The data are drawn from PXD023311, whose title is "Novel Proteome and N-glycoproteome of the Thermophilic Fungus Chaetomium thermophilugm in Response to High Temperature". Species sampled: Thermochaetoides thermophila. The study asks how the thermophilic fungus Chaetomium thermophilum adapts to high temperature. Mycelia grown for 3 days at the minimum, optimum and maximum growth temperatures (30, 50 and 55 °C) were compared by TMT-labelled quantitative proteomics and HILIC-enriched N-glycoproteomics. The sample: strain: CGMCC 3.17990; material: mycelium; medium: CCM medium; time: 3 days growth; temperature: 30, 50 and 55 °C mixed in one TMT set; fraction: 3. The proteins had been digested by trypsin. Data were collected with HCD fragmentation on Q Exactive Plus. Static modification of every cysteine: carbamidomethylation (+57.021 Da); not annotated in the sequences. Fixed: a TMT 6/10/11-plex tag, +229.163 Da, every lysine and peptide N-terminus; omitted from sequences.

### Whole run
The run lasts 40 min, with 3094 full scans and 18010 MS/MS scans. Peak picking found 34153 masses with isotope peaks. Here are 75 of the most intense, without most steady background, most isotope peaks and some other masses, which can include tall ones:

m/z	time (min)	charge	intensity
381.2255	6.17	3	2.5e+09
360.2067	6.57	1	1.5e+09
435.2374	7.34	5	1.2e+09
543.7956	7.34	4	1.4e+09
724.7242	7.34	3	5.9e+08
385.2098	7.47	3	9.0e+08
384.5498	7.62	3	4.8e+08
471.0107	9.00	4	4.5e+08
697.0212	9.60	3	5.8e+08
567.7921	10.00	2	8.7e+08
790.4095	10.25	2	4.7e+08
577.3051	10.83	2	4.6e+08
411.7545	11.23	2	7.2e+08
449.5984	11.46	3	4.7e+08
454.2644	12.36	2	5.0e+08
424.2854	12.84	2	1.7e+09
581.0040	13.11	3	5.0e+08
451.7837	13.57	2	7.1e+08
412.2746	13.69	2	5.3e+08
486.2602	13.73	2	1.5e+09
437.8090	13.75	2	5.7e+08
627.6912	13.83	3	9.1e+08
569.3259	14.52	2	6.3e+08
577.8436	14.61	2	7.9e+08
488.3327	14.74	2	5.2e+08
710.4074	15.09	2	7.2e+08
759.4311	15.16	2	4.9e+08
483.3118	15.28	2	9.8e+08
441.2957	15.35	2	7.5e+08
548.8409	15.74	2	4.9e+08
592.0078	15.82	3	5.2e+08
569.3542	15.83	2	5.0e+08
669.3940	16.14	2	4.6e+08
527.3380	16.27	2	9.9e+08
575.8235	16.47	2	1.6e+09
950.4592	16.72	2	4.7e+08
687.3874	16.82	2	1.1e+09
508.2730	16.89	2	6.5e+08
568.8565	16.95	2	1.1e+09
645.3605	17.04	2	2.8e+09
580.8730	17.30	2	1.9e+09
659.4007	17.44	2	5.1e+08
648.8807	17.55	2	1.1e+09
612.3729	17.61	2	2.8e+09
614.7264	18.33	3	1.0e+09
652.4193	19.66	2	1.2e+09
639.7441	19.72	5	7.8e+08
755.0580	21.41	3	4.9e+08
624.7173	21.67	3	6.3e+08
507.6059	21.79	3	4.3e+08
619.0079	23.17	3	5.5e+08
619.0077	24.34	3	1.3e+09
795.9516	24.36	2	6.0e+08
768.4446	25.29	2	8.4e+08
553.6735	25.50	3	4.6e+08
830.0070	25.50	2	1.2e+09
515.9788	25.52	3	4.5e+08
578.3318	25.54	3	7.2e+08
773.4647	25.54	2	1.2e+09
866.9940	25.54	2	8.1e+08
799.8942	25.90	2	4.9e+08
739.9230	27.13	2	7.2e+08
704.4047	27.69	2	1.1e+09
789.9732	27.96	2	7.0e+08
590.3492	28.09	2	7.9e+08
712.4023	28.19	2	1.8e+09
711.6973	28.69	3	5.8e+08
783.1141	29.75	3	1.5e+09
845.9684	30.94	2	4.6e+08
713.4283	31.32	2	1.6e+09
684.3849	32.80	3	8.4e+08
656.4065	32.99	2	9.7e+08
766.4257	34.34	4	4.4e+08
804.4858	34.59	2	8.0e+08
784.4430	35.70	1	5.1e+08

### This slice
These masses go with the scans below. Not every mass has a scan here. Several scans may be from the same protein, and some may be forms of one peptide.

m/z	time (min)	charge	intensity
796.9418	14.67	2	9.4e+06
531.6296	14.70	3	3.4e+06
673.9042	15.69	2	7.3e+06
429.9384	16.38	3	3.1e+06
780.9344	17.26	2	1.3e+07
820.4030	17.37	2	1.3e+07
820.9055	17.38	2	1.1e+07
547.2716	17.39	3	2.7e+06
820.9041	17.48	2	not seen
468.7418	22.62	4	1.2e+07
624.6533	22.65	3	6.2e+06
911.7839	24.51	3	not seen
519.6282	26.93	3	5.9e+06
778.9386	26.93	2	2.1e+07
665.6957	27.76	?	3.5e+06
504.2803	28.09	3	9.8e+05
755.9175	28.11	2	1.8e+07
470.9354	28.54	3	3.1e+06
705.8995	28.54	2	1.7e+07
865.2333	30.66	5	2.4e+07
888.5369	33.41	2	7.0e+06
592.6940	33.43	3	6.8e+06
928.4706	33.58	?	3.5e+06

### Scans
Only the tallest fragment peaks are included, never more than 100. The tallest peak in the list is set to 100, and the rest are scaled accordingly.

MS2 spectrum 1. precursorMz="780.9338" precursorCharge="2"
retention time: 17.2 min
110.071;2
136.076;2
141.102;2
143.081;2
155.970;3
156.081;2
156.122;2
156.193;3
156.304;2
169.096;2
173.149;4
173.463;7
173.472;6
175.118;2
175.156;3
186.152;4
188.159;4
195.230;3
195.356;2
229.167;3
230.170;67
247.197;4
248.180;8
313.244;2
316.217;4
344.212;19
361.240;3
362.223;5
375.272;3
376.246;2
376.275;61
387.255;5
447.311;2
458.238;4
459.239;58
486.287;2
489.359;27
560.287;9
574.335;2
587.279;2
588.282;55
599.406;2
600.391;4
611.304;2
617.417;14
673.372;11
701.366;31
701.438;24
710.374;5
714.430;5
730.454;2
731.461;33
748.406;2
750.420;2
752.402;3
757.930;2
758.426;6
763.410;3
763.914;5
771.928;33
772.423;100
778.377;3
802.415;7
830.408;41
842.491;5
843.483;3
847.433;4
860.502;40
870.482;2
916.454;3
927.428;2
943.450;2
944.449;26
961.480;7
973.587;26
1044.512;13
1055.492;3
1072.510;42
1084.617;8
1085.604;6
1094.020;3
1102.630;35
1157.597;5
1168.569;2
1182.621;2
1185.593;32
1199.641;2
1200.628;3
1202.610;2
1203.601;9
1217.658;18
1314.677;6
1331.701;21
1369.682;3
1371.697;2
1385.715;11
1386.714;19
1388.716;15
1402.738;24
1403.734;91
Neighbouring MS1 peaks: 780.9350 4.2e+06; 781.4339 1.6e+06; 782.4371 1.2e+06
Putative IDs: {"NDEIENQLK": "confident"}
From: Uncharacterized protein (CTHT_0022920, G0S4I2, Chaetomium thermophilum)
Peaks accounted for:
230.170,whole tag
316.217,a1
344.212,b1
376.275,y1
459.239,b2
489.359,y2
560.287,a3
588.282,b3
599.406,y3-H2O
600.391,y3-NH3
617.417,y3
673.372,a4
701.366,b4
714.430,y4-NH3
731.461,y4
771.928,precursor-H2O(2+)
772.423,precursor-NH3(2+)
802.415,a5
830.408,b5
842.491,y5-H2O
843.483,y5-NH3
860.502,y5
916.454,a6
927.428,b6-NH3
944.449,b6
973.587,y6
1044.512,a7
1055.492,b7-NH3
1072.510,b7
1084.617,y7-H2O
1085.604,y7-NH3
1102.630,y7
1157.597,a8
1168.569,b8-NH3
1185.593,b8
1199.641,y8-H2O
1200.628,y8-NH3
1217.658,y8

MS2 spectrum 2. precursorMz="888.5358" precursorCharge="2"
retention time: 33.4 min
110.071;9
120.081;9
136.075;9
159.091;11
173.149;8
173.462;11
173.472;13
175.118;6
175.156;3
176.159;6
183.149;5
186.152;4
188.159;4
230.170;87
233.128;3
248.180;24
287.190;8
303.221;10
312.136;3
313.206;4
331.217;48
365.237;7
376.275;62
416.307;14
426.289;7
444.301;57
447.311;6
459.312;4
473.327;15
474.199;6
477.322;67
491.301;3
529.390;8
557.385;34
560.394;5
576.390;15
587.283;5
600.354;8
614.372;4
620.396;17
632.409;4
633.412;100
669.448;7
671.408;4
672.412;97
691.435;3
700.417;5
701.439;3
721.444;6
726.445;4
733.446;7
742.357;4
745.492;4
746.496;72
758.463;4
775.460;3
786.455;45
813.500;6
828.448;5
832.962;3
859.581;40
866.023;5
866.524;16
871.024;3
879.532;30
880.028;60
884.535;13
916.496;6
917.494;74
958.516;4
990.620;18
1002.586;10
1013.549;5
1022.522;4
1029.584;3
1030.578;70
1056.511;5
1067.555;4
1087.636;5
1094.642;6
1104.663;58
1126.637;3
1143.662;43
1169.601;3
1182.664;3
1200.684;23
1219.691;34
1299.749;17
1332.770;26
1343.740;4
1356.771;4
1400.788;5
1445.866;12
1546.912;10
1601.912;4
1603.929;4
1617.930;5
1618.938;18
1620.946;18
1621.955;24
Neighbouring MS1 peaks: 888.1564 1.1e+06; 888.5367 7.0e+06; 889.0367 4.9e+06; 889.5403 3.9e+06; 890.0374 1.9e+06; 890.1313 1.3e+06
Putative IDs: {"TIIN(deam)NMIIGVTK": "confident"}
From: 60S ribosomal protein l9-like protein (CTHT_0009740, G0S0E5, Chaetomium thermophilum)
Peaks accounted for:
230.170,whole tag
303.221,a1
331.217,b1
376.275,y1
416.307,a2
426.289,b2-H2O
444.301,b2
459.312,y2-H2O
474.199,int(IN(deam)NM)
477.322,y2
529.390,a3
557.385,b3
576.390,y3
633.412,y4
672.412,b4
746.496,y5
758.463,a5
786.455,b5
859.581,y6
879.532,precursor-H2O(2+)
880.028,precursor-NH3(2+)
917.494,b6
990.620,y7
1002.586,a7
1013.549,b7-NH3
1030.578,b7
1087.636,y8-NH3
1104.663,y8
1126.637,b8-NH3
1143.662,b8
1182.664,b9-H2O
1200.684,b9
1219.691,y9
1299.749,b10
1332.770,y10
1400.788,b11
1445.866,y11

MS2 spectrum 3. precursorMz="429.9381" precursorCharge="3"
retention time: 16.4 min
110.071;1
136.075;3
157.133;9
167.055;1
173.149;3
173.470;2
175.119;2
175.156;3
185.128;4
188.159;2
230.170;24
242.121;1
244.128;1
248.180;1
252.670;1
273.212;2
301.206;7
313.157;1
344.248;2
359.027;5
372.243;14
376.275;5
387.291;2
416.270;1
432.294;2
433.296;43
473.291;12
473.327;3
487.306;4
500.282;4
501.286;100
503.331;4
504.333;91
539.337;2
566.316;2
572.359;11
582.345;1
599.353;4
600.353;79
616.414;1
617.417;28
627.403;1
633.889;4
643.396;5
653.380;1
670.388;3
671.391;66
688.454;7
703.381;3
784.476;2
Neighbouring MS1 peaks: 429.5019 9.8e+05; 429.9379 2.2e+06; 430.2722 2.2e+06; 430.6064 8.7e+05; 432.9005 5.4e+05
Putative IDs: {"ALEQLQK": "possible", "DVGGLLQK": "unlikely"}
Another sequence also explains some of the peaks.
Fragments explained for the leading candidate:
230.170,whole tag
252.670,y2(2+)
273.212,a1
301.206,b1
376.275,y1
487.306,y2-NH3
504.333,y2
617.417,y3
643.396,a4
653.380,b4-H2O
671.391,b4
784.476,b5

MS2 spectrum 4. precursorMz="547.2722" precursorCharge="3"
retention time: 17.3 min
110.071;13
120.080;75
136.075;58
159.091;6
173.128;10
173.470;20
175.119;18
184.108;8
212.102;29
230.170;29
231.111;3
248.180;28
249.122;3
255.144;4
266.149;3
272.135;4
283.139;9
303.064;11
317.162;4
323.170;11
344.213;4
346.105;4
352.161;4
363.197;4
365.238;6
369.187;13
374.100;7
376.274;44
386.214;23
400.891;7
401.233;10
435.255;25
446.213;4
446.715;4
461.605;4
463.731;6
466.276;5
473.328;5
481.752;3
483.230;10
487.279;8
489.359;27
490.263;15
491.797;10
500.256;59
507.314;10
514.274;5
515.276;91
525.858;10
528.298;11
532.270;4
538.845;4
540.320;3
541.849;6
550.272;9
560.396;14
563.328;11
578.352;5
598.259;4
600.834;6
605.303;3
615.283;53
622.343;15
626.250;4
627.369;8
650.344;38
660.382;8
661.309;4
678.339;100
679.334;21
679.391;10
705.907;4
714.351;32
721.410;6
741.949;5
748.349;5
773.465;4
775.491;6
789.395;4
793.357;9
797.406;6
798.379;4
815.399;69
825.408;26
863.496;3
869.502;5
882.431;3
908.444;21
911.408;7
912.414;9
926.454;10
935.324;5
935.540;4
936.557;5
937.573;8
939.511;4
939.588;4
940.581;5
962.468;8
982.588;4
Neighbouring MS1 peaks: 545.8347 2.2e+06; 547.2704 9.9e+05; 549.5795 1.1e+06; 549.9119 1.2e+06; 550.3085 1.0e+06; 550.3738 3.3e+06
Putative IDs: {"NGNYFTVDNPNR": "confident"}
From: trimethyllysine dioxygenase (CTHT_0067480, G0SGT3, Chaetomium thermophilum)
Peaks accounted for:
120.080,imm(F)
136.075,imm(Y)
175.119,y1
184.108,int(NP-CO)
212.102,int(NP)
230.170,whole tag
231.111,int(FT-H2O)
249.122,int(FT)
272.135,y2-NH3
344.213,b1
369.187,y3-NH3
386.214,y3
401.233,b2
483.230,y4-NH3
487.279,a3
500.256,y4
515.276,b3
598.259,y5-NH3
615.283,y5
650.344,a4
661.309,b4-NH3
678.339,b4
714.351,y6
798.379,y7-NH3
815.399,y7
825.408,b5
908.444,b6-H2O
926.454,b6
962.468,y8

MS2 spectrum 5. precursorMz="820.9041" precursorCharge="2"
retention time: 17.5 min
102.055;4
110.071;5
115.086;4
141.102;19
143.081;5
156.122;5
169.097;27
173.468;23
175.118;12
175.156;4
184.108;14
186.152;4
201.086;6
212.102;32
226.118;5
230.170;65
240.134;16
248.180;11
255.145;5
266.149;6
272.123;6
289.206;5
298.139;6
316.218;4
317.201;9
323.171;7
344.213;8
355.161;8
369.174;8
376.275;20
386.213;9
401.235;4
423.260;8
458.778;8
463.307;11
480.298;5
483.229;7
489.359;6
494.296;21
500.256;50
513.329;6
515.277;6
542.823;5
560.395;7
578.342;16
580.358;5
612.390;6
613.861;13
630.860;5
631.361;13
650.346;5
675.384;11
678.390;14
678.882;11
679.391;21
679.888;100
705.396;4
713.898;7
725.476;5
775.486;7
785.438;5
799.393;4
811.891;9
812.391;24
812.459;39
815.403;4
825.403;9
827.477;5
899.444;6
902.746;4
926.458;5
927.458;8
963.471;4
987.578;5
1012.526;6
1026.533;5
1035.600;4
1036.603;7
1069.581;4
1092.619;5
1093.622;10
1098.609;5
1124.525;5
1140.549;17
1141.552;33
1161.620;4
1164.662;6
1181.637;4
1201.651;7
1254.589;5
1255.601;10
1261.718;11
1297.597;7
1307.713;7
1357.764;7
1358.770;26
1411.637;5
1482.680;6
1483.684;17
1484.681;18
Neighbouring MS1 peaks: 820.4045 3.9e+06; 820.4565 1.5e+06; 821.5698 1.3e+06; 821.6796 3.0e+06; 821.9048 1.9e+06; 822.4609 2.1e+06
Putative IDs: {"NGNYFTVDNPNR via the M+1 peak": "probable"}
From: trimethyllysine dioxygenase (CTHT_0067480, G0SGT3, Chaetomium thermophilum)
Peaks accounted for:
175.118,y1
230.170,whole tag
316.218,a1
344.213,b1
386.213,y3
401.235,b2
483.229,y4-NH3
500.256,y4
515.277,b3
811.891,precursor-NH3(2+)
812.391,precursor-NH3(2+)+i
815.403,y7
825.403,b5
926.458,b6
927.458,b6+i
1140.549,b8
1141.552,b8+i
1254.589,b9
1255.601,b9+i

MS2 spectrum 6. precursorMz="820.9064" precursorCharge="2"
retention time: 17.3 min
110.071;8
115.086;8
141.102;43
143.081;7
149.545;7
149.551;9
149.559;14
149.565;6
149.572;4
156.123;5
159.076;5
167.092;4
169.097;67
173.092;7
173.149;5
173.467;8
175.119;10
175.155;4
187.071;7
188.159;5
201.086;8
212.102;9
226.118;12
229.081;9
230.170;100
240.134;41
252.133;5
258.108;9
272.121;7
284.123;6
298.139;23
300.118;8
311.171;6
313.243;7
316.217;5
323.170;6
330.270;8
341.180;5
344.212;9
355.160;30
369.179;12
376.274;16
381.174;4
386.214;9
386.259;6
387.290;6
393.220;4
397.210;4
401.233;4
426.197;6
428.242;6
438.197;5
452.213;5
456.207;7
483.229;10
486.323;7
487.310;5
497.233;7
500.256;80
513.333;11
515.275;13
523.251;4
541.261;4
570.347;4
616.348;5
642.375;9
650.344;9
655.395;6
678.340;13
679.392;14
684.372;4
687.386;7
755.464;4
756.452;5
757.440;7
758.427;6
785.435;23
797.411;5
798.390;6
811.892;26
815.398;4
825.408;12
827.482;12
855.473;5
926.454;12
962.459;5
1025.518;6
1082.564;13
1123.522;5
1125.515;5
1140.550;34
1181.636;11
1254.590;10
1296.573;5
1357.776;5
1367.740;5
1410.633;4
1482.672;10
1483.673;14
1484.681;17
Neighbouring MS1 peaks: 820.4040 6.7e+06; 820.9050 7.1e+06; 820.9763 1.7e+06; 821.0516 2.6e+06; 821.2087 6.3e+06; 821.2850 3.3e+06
Putative IDs: {"NGNYFTVDNPNR via the M+1 peak": "confident"}
From: trimethyllysine dioxygenase (CTHT_0067480, G0SGT3, Chaetomium thermophilum)
Peaks accounted for:
175.119,y1
230.170,whole tag
316.217,a1
344.212,b1
386.214,y3
401.233,b2
426.197,int(VDNP)
483.229,y4-NH3
500.256,y4
515.275,b3
650.344,a4
678.340,b4
797.411,a5
811.892,precursor-NH3(2+)
815.398,y7
825.408,b5
926.454,b6
962.459,y8
1025.518,b7
1123.522,b8-NH3
1140.550,b8
1254.590,b9

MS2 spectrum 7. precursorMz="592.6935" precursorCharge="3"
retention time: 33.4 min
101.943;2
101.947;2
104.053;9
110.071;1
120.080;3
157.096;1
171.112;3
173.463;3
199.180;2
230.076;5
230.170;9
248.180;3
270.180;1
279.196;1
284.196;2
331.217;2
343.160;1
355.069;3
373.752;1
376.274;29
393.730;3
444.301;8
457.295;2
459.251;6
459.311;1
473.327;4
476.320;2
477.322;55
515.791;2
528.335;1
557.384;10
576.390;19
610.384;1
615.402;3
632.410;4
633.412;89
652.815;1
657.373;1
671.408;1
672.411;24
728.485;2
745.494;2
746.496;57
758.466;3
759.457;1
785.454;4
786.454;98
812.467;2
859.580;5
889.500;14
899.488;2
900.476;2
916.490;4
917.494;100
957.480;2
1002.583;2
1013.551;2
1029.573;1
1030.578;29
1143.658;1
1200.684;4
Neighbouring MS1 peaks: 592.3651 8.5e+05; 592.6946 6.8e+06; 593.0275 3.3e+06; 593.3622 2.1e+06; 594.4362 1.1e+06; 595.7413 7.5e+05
The same neutral mass as scan 2, at another charge and at about the same time. Shared peaks include scan 2's b8, b9, y1, y2, y3, y4, y5 and y6.
Putative IDs: {"TIIN(deam)NMIIGVTK": "confident"}
From: 60S ribosomal protein l9-like protein (CTHT_0009740, G0S0E5, Chaetomium thermophilum)
Peaks accounted for:
104.053,imm(M)
157.096,int(GV)
171.112,int(IG)
230.076,int(N(deam)N)
230.170,whole tag
270.180,int(IGV)
284.196,int(IIG)
331.217,b1
343.160,int(IN(deam)N)
373.752,y5(2+)
376.274,y1
444.301,b2
459.311,y2-H2O
477.322,y2
557.384,b3
576.390,y3
615.402,y4-H2O
633.412,y4
672.411,b4
728.485,y5-H2O
746.496,y5
786.454,b5
859.580,y6
889.500,a6
899.488,b6-H2O
900.476,b6-NH3
917.494,b6
1002.583,a7
1013.551,b7-NH3
1030.578,b7
1143.658,b8
1200.684,b9

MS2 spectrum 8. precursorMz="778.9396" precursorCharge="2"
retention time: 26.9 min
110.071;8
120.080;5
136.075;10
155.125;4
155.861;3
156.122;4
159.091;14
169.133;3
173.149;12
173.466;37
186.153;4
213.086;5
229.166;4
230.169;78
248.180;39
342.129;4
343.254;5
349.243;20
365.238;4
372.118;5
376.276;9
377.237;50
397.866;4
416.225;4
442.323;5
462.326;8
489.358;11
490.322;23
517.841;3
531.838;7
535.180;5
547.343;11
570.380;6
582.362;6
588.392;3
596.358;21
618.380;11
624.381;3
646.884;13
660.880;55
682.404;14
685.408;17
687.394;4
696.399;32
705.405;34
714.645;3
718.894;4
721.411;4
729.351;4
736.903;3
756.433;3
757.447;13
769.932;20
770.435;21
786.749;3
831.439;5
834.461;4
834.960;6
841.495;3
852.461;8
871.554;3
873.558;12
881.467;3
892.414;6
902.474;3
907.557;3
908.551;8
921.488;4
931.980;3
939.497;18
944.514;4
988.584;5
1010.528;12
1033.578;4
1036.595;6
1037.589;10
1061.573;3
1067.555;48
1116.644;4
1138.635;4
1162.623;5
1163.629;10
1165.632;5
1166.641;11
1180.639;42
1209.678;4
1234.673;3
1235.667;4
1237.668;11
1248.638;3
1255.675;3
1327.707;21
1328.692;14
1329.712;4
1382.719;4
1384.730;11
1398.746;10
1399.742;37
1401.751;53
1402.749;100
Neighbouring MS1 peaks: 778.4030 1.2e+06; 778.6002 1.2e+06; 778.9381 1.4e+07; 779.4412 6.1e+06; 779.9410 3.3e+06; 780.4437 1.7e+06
Putative IDs: {"FLGASKEEAF": "confident"}
From: Superoxide dismutase (CTHT_0068710, G0SH51, Chaetomium thermophilum)
Peaks accounted for:
120.080,imm(F)
230.169,whole tag
349.243,a1
377.237,b1
462.326,a2
490.322,b2
531.838,b6(2+)
547.343,b3
596.358,b7(2+)
618.380,b4
660.880,b8(2+)
687.394,b5-H2O
696.399,b9(2+)
705.405,b5
769.932,precursor-H2O(2+)
770.435,precursor-H2O(2+)+i
834.461,y5-H2O
852.461,y5
921.488,y6-H2O
939.497,y6
1010.528,y7
1067.555,y8
1162.623,y9-H2O
1180.639,y9

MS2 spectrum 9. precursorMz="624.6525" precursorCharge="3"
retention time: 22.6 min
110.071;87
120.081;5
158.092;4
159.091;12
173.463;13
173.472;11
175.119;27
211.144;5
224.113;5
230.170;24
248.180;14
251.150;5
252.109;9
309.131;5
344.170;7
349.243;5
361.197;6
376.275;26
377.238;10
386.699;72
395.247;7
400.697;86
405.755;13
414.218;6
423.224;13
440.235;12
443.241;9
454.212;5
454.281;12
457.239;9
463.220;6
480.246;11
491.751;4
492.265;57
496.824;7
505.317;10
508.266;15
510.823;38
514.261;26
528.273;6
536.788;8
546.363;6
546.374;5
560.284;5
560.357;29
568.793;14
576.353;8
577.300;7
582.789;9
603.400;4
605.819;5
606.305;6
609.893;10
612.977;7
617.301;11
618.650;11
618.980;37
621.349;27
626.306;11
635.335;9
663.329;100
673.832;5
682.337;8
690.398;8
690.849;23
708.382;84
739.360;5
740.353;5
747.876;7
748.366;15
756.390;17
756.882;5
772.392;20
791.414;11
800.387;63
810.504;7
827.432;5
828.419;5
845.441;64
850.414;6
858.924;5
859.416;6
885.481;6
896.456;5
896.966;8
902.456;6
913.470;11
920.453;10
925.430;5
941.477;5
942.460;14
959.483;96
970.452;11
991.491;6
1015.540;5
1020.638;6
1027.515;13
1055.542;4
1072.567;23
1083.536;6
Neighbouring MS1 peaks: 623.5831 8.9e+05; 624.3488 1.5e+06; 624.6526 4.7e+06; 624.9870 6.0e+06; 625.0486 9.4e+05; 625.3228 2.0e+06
Putative IDs: {"FN(deam)GGGHINHSLFWR": "confident"}
From: Superoxide dismutase (CTHT_0068710, G0SH51, Chaetomium thermophilum)
Peaks accounted for:
110.071,imm(H)
120.081,imm(F)
158.092,y1-NH3
159.091,imm(W)
175.119,y1
224.113,int(NH-CO)
230.170,whole tag
251.150,int(HI)
252.109,int(NH)
309.131,int(GGGH)
344.170,y2-NH3
349.243,a1
361.197,y2
377.238,b1
400.697,b6(2+)
414.218,y6-H2O(2+)
423.224,y6(2+)
457.239,b7(2+)
480.246,y7(2+)
492.265,b2
508.266,y3
514.261,b8(2+)
528.273,y8-NH3(2+)
536.788,y8(2+)
582.789,b9(2+)
606.305,b4
617.301,b10-H2O(2+)
618.650,precursor-H2O(3+)
618.980,precursor-NH3(3+)
621.349,y4
626.306,b10(2+)
635.335,a5
663.329,b5
682.337,y12-NH3(2+)
690.849,y12(2+)
708.382,y5
739.360,y13-H2O(2+)
747.876,b12-NH3(2+)
748.366,y13(2+)
772.392,a6
800.387,b6
827.432,y6-H2O
828.419,y6-NH3
845.441,y6
885.481,a7
913.470,b7
941.477,y7-H2O
942.460,y7-NH3
959.483,y7
1027.515,b8
1055.542,y8-NH3
1072.567,y8

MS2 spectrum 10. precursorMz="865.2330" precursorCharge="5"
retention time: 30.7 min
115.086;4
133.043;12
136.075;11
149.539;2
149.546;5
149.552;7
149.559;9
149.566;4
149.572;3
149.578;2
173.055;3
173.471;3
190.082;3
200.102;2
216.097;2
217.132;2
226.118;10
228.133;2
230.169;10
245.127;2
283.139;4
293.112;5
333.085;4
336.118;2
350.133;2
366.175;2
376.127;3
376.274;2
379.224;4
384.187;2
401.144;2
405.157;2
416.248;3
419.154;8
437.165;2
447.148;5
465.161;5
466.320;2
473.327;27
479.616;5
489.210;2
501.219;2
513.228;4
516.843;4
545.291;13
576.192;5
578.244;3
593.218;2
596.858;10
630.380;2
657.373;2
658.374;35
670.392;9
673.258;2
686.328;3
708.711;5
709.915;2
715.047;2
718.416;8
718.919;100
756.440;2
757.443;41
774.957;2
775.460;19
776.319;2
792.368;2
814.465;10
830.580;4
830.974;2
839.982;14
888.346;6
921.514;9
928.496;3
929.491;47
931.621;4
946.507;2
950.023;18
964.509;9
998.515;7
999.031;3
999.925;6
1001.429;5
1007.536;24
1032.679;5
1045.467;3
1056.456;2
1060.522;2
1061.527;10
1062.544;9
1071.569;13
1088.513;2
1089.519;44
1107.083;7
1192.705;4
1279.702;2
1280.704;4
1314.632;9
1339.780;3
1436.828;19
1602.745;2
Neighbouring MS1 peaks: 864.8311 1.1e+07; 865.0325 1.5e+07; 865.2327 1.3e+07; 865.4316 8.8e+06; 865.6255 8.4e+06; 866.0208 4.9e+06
Putative IDs: unassigned

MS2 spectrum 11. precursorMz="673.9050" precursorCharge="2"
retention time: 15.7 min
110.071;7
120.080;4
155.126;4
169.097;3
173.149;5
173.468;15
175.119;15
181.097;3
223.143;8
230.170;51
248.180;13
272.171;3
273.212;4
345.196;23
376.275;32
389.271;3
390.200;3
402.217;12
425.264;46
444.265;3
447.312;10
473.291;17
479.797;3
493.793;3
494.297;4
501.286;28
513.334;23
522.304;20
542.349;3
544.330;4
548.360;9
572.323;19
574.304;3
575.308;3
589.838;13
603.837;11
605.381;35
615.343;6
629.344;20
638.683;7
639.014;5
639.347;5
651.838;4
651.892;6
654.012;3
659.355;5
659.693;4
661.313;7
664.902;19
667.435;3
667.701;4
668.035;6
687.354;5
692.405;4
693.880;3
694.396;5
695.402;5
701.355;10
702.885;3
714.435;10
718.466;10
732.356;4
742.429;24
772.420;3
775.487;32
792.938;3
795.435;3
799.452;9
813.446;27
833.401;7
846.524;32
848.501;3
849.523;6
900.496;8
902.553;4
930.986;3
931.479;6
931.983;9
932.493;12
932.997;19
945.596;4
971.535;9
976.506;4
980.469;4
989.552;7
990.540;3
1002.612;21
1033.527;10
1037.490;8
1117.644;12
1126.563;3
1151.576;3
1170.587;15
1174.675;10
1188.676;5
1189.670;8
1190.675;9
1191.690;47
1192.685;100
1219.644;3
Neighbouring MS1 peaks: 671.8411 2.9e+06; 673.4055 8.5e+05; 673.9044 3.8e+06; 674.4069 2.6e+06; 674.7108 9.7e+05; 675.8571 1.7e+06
Putative IDs: {"DGVAGIGTAK": "confident"}
From: Uncharacterized protein (CTHT_0006390, G0RYE3, Chaetomium thermophilum)
Peaks accounted for:
230.170,whole tag
345.196,b1
376.275,y1
402.217,b2
447.312,y2
501.286,b3
544.330,a4
548.360,y3
572.323,b4
605.381,y4
629.344,b5
664.902,precursor-H2O(2+)
714.435,a6
718.466,y5
742.429,b6
775.487,y6
799.452,b7
846.524,y7
900.496,b8
945.596,y8
971.535,b9
1002.612,y9

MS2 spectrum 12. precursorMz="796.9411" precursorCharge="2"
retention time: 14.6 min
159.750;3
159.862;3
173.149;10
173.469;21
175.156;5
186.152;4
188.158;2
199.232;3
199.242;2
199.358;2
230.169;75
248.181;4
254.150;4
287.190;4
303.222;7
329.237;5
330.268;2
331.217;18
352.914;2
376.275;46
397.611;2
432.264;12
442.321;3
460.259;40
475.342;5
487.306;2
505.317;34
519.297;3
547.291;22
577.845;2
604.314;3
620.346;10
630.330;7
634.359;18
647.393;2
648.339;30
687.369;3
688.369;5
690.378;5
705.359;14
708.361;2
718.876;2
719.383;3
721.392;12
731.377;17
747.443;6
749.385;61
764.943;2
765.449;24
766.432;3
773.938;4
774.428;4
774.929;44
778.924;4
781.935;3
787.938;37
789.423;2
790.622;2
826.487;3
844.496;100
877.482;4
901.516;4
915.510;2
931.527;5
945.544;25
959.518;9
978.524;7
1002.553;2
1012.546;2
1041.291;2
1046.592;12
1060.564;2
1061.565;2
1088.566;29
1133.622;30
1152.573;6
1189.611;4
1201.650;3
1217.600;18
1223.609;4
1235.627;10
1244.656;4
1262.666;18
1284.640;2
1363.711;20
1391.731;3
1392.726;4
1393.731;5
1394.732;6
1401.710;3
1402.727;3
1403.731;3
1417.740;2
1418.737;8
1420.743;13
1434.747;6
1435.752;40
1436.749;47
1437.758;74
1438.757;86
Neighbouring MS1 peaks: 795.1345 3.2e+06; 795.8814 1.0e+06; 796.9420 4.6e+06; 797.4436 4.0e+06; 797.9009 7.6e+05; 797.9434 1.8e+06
Putative IDs: {"TESTTPLEEK": "confident"}
From: Uncharacterized protein (CTHT_0047130, G0S9T7, Chaetomium thermophilum)
Peaks accounted for:
230.169,whole tag
303.222,a1
331.217,b1
376.275,y1
432.264,a2
460.259,b2
487.306,y2-H2O
505.317,y2
519.297,a3
547.291,b3
620.346,a4
630.330,b4-H2O
634.359,y3
648.339,b4
721.392,a5
731.377,b5-H2O
747.443,y4
749.385,b5
787.938,precursor-H2O(2+)
826.487,y5-H2O
844.496,y5
931.527,a7
945.544,y6
959.518,b7
1046.592,y7
1060.564,a8
1061.565,a8+i
1088.566,b8
1133.622,y8
1189.611,a9
1217.600,b9
1244.656,y9-H2O
1262.666,y9

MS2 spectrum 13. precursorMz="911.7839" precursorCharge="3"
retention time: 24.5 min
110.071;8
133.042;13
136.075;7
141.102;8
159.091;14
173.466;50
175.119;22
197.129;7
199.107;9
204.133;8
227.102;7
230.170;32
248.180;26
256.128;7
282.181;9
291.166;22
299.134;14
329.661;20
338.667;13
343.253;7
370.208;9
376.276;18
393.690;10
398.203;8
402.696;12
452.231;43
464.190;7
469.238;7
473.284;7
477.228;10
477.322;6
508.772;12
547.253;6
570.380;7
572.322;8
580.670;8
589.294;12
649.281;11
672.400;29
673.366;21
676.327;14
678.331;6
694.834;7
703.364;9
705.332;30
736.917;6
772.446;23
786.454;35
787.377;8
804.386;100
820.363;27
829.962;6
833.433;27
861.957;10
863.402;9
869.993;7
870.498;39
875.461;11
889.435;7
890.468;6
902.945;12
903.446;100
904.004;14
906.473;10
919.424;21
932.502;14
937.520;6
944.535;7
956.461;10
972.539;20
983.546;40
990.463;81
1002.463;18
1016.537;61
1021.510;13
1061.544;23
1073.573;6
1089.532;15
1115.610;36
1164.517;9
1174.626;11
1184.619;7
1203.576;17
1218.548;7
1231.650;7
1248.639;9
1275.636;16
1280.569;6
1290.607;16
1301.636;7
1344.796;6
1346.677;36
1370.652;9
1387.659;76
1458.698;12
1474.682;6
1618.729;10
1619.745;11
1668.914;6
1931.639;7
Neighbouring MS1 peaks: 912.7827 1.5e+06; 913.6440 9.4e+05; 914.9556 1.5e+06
Putative IDs: {"MNNSQVLVCAPSNVAVDQLCER": "confident"}
From: Eliminates the production of nonsense-containing-like protein (CTHT_0062910, G0SE91, Chaetomium thermophilum)
Peaks accounted for:
133.042,imm(C(cam))
175.119,y1
230.170,whole tag
256.128,int(APS)
299.134,int(PSN)
398.203,int(PSNV)
464.190,y3
469.238,int(PSNVA)
589.294,b3
676.327,b4
705.332,y5
804.386,b5
820.363,y6
875.461,a6
903.446,b6
919.424,y7
990.463,y8
1016.537,b7
1089.532,y9
1115.610,b8
1203.576,y10
1275.636,b9
1290.607,y11
1346.677,b10
1387.659,y12
1458.698,y13
1618.729,y14
1619.745,y14+i

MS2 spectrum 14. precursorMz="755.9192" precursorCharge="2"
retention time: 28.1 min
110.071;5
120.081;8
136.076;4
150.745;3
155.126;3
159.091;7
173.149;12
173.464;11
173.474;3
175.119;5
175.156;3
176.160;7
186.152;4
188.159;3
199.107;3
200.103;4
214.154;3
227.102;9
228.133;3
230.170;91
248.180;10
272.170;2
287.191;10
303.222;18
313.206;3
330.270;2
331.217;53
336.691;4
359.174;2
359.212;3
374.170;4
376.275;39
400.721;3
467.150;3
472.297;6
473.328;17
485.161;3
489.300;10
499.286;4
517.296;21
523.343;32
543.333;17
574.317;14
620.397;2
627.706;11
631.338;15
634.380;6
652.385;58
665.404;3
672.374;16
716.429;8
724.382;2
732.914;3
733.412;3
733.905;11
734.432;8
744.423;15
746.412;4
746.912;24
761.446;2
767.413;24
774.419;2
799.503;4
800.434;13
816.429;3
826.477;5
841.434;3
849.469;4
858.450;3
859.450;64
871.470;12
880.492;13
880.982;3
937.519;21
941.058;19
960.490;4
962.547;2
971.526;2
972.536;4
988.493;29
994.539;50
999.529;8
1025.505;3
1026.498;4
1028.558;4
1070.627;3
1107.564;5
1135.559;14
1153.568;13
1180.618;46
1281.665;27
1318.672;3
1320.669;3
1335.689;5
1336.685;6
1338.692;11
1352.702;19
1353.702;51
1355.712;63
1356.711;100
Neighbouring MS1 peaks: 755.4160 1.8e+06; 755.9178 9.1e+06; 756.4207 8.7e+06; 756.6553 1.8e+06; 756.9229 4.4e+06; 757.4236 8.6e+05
Putative IDs: {"TWGGLDEFK": "confident"}
From: Superoxide dismutase (CTHT_0068710, G0SH51, Chaetomium thermophilum)
Peaks accounted for:
120.081,imm(F)
159.091,imm(W)
228.133,int(GGL)
230.170,whole tag
303.222,a1
331.217,b1
376.275,y1
489.300,a2
499.286,b2-H2O
517.296,b2
523.343,y2
574.317,b3
631.338,b4
634.380,y3-H2O
652.385,y3
716.429,a5
744.423,b5
746.912,precursor-H2O(2+)
767.413,y4
841.434,b6-H2O
859.450,b6
880.492,y5
937.519,y6
960.490,a7
988.493,b7
994.539,y7
1107.564,a8
1135.559,b8
1180.618,y8

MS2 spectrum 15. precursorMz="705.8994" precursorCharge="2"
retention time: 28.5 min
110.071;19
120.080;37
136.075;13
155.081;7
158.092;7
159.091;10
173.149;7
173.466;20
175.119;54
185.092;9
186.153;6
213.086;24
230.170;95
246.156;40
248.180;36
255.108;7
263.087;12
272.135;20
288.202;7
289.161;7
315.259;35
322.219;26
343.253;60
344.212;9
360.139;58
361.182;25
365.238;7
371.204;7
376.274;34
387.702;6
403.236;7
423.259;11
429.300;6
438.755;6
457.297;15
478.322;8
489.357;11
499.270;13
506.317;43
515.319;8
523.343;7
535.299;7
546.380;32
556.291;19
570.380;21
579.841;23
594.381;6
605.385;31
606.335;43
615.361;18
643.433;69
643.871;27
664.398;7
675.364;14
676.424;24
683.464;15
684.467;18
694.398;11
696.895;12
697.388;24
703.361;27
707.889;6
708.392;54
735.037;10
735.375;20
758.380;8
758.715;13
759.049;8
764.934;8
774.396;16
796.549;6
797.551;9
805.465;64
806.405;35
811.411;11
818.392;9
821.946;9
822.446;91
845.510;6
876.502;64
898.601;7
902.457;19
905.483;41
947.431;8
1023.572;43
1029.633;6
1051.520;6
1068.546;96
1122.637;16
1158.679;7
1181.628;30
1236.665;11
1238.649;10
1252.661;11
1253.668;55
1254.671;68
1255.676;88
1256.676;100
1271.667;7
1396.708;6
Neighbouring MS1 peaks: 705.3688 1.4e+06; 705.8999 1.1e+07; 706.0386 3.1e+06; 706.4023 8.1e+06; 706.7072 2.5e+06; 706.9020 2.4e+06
Putative IDs: {"LYVAEAFVNR": "confident"}
From: Uncharacterized protein (CTHT_0047130, G0S9T7, Chaetomium thermophilum)
Peaks accounted for:
120.080,imm(F)
136.075,imm(Y)
158.092,y1-NH3
175.119,y1
230.170,whole tag
272.135,y2-NH3
289.161,y2
315.259,a1
343.253,b1
371.204,y3-NH3
478.322,a2
506.317,b2
535.299,y4
605.385,b3
606.335,y5
676.424,b4
696.895,precursor-H2O(2+)
697.388,precursor-NH3(2+)
735.375,y6
805.465,b5
876.502,b6
905.483,y8
1023.572,b7
1051.520,y9-NH3
1068.546,y9
1122.637,b8

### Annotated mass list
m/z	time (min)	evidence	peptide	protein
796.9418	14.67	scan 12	TESTTPLEEK	Uncharacterized protein (G0S9T7)
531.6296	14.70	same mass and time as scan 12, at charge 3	TESTTPLEEK	Uncharacterized protein (G0S9T7)
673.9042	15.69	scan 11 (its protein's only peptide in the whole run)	DGVAGIGTAK	Uncharacterized protein (G0RYE3) (rests on one peptide)
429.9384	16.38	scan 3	ALEQLQK (only a guess)	-
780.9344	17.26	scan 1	NDEIENQLK	Uncharacterized protein (G0S4I2)
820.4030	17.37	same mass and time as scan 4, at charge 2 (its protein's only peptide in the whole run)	NGNYFTVDNPNR	trimethyllysine dioxygenase (G0SGT3) (rests on one peptide)
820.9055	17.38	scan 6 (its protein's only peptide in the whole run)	NGNYFTVDNPNR via the M+1 peak	trimethyllysine dioxygenase (G0SGT3) (rests on one peptide)
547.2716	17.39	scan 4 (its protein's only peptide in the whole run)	NGNYFTVDNPNR	trimethyllysine dioxygenase (G0SGT3) (rests on one peptide)
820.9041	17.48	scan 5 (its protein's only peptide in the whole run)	NGNYFTVDNPNR via the M+1 peak	trimethyllysine dioxygenase (G0SGT3) (rests on one peptide)
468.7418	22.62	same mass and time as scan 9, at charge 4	FN(deam)GGGHINHSLFWR	Superoxide dismutase (G0SH51)
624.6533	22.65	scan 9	FN(deam)GGGHINHSLFWR	Superoxide dismutase (G0SH51)
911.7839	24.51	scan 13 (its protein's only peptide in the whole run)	MNNSQVLVCAPSNVAVDQLCER	Eliminates the production of nonsense-containing-like protein (G0SE91) (rests on one peptide)
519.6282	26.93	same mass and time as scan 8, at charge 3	FLGASKEEAF	Superoxide dismutase (G0SH51)
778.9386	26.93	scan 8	FLGASKEEAF	Superoxide dismutase (G0SH51)
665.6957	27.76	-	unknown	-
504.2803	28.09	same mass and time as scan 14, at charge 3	TWGGLDEFK	Superoxide dismutase (G0SH51)
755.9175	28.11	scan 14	TWGGLDEFK	Superoxide dismutase (G0SH51)
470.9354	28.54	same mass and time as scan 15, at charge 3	LYVAEAFVNR	Uncharacterized protein (G0S9T7)
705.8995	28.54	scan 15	LYVAEAFVNR	Uncharacterized protein (G0S9T7)
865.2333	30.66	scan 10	unknown	-
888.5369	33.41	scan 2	TIIN(deam)NMIIGVTK	60S ribosomal protein l9-like protein (G0S0E5)
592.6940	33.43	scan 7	TIIN(deam)NMIIGVTK	60S ribosomal protein l9-like protein (G0S0E5)
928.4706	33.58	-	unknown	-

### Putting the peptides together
- Scans 8, 9 and 14: 3 peptides of Superoxide dismutase (CTHT_0068710, G0SH51, Chaetomium thermophilum). These scans cover residues 99-112, 138-146 and 233-242 of its 242 residues.
- Scans 12 and 15: 2 peptides of Uncharacterized protein (CTHT_0047130, G0S9T7, Chaetomium thermophilum). These scans cover residues 49-58 and 271-280 of its 350 residues.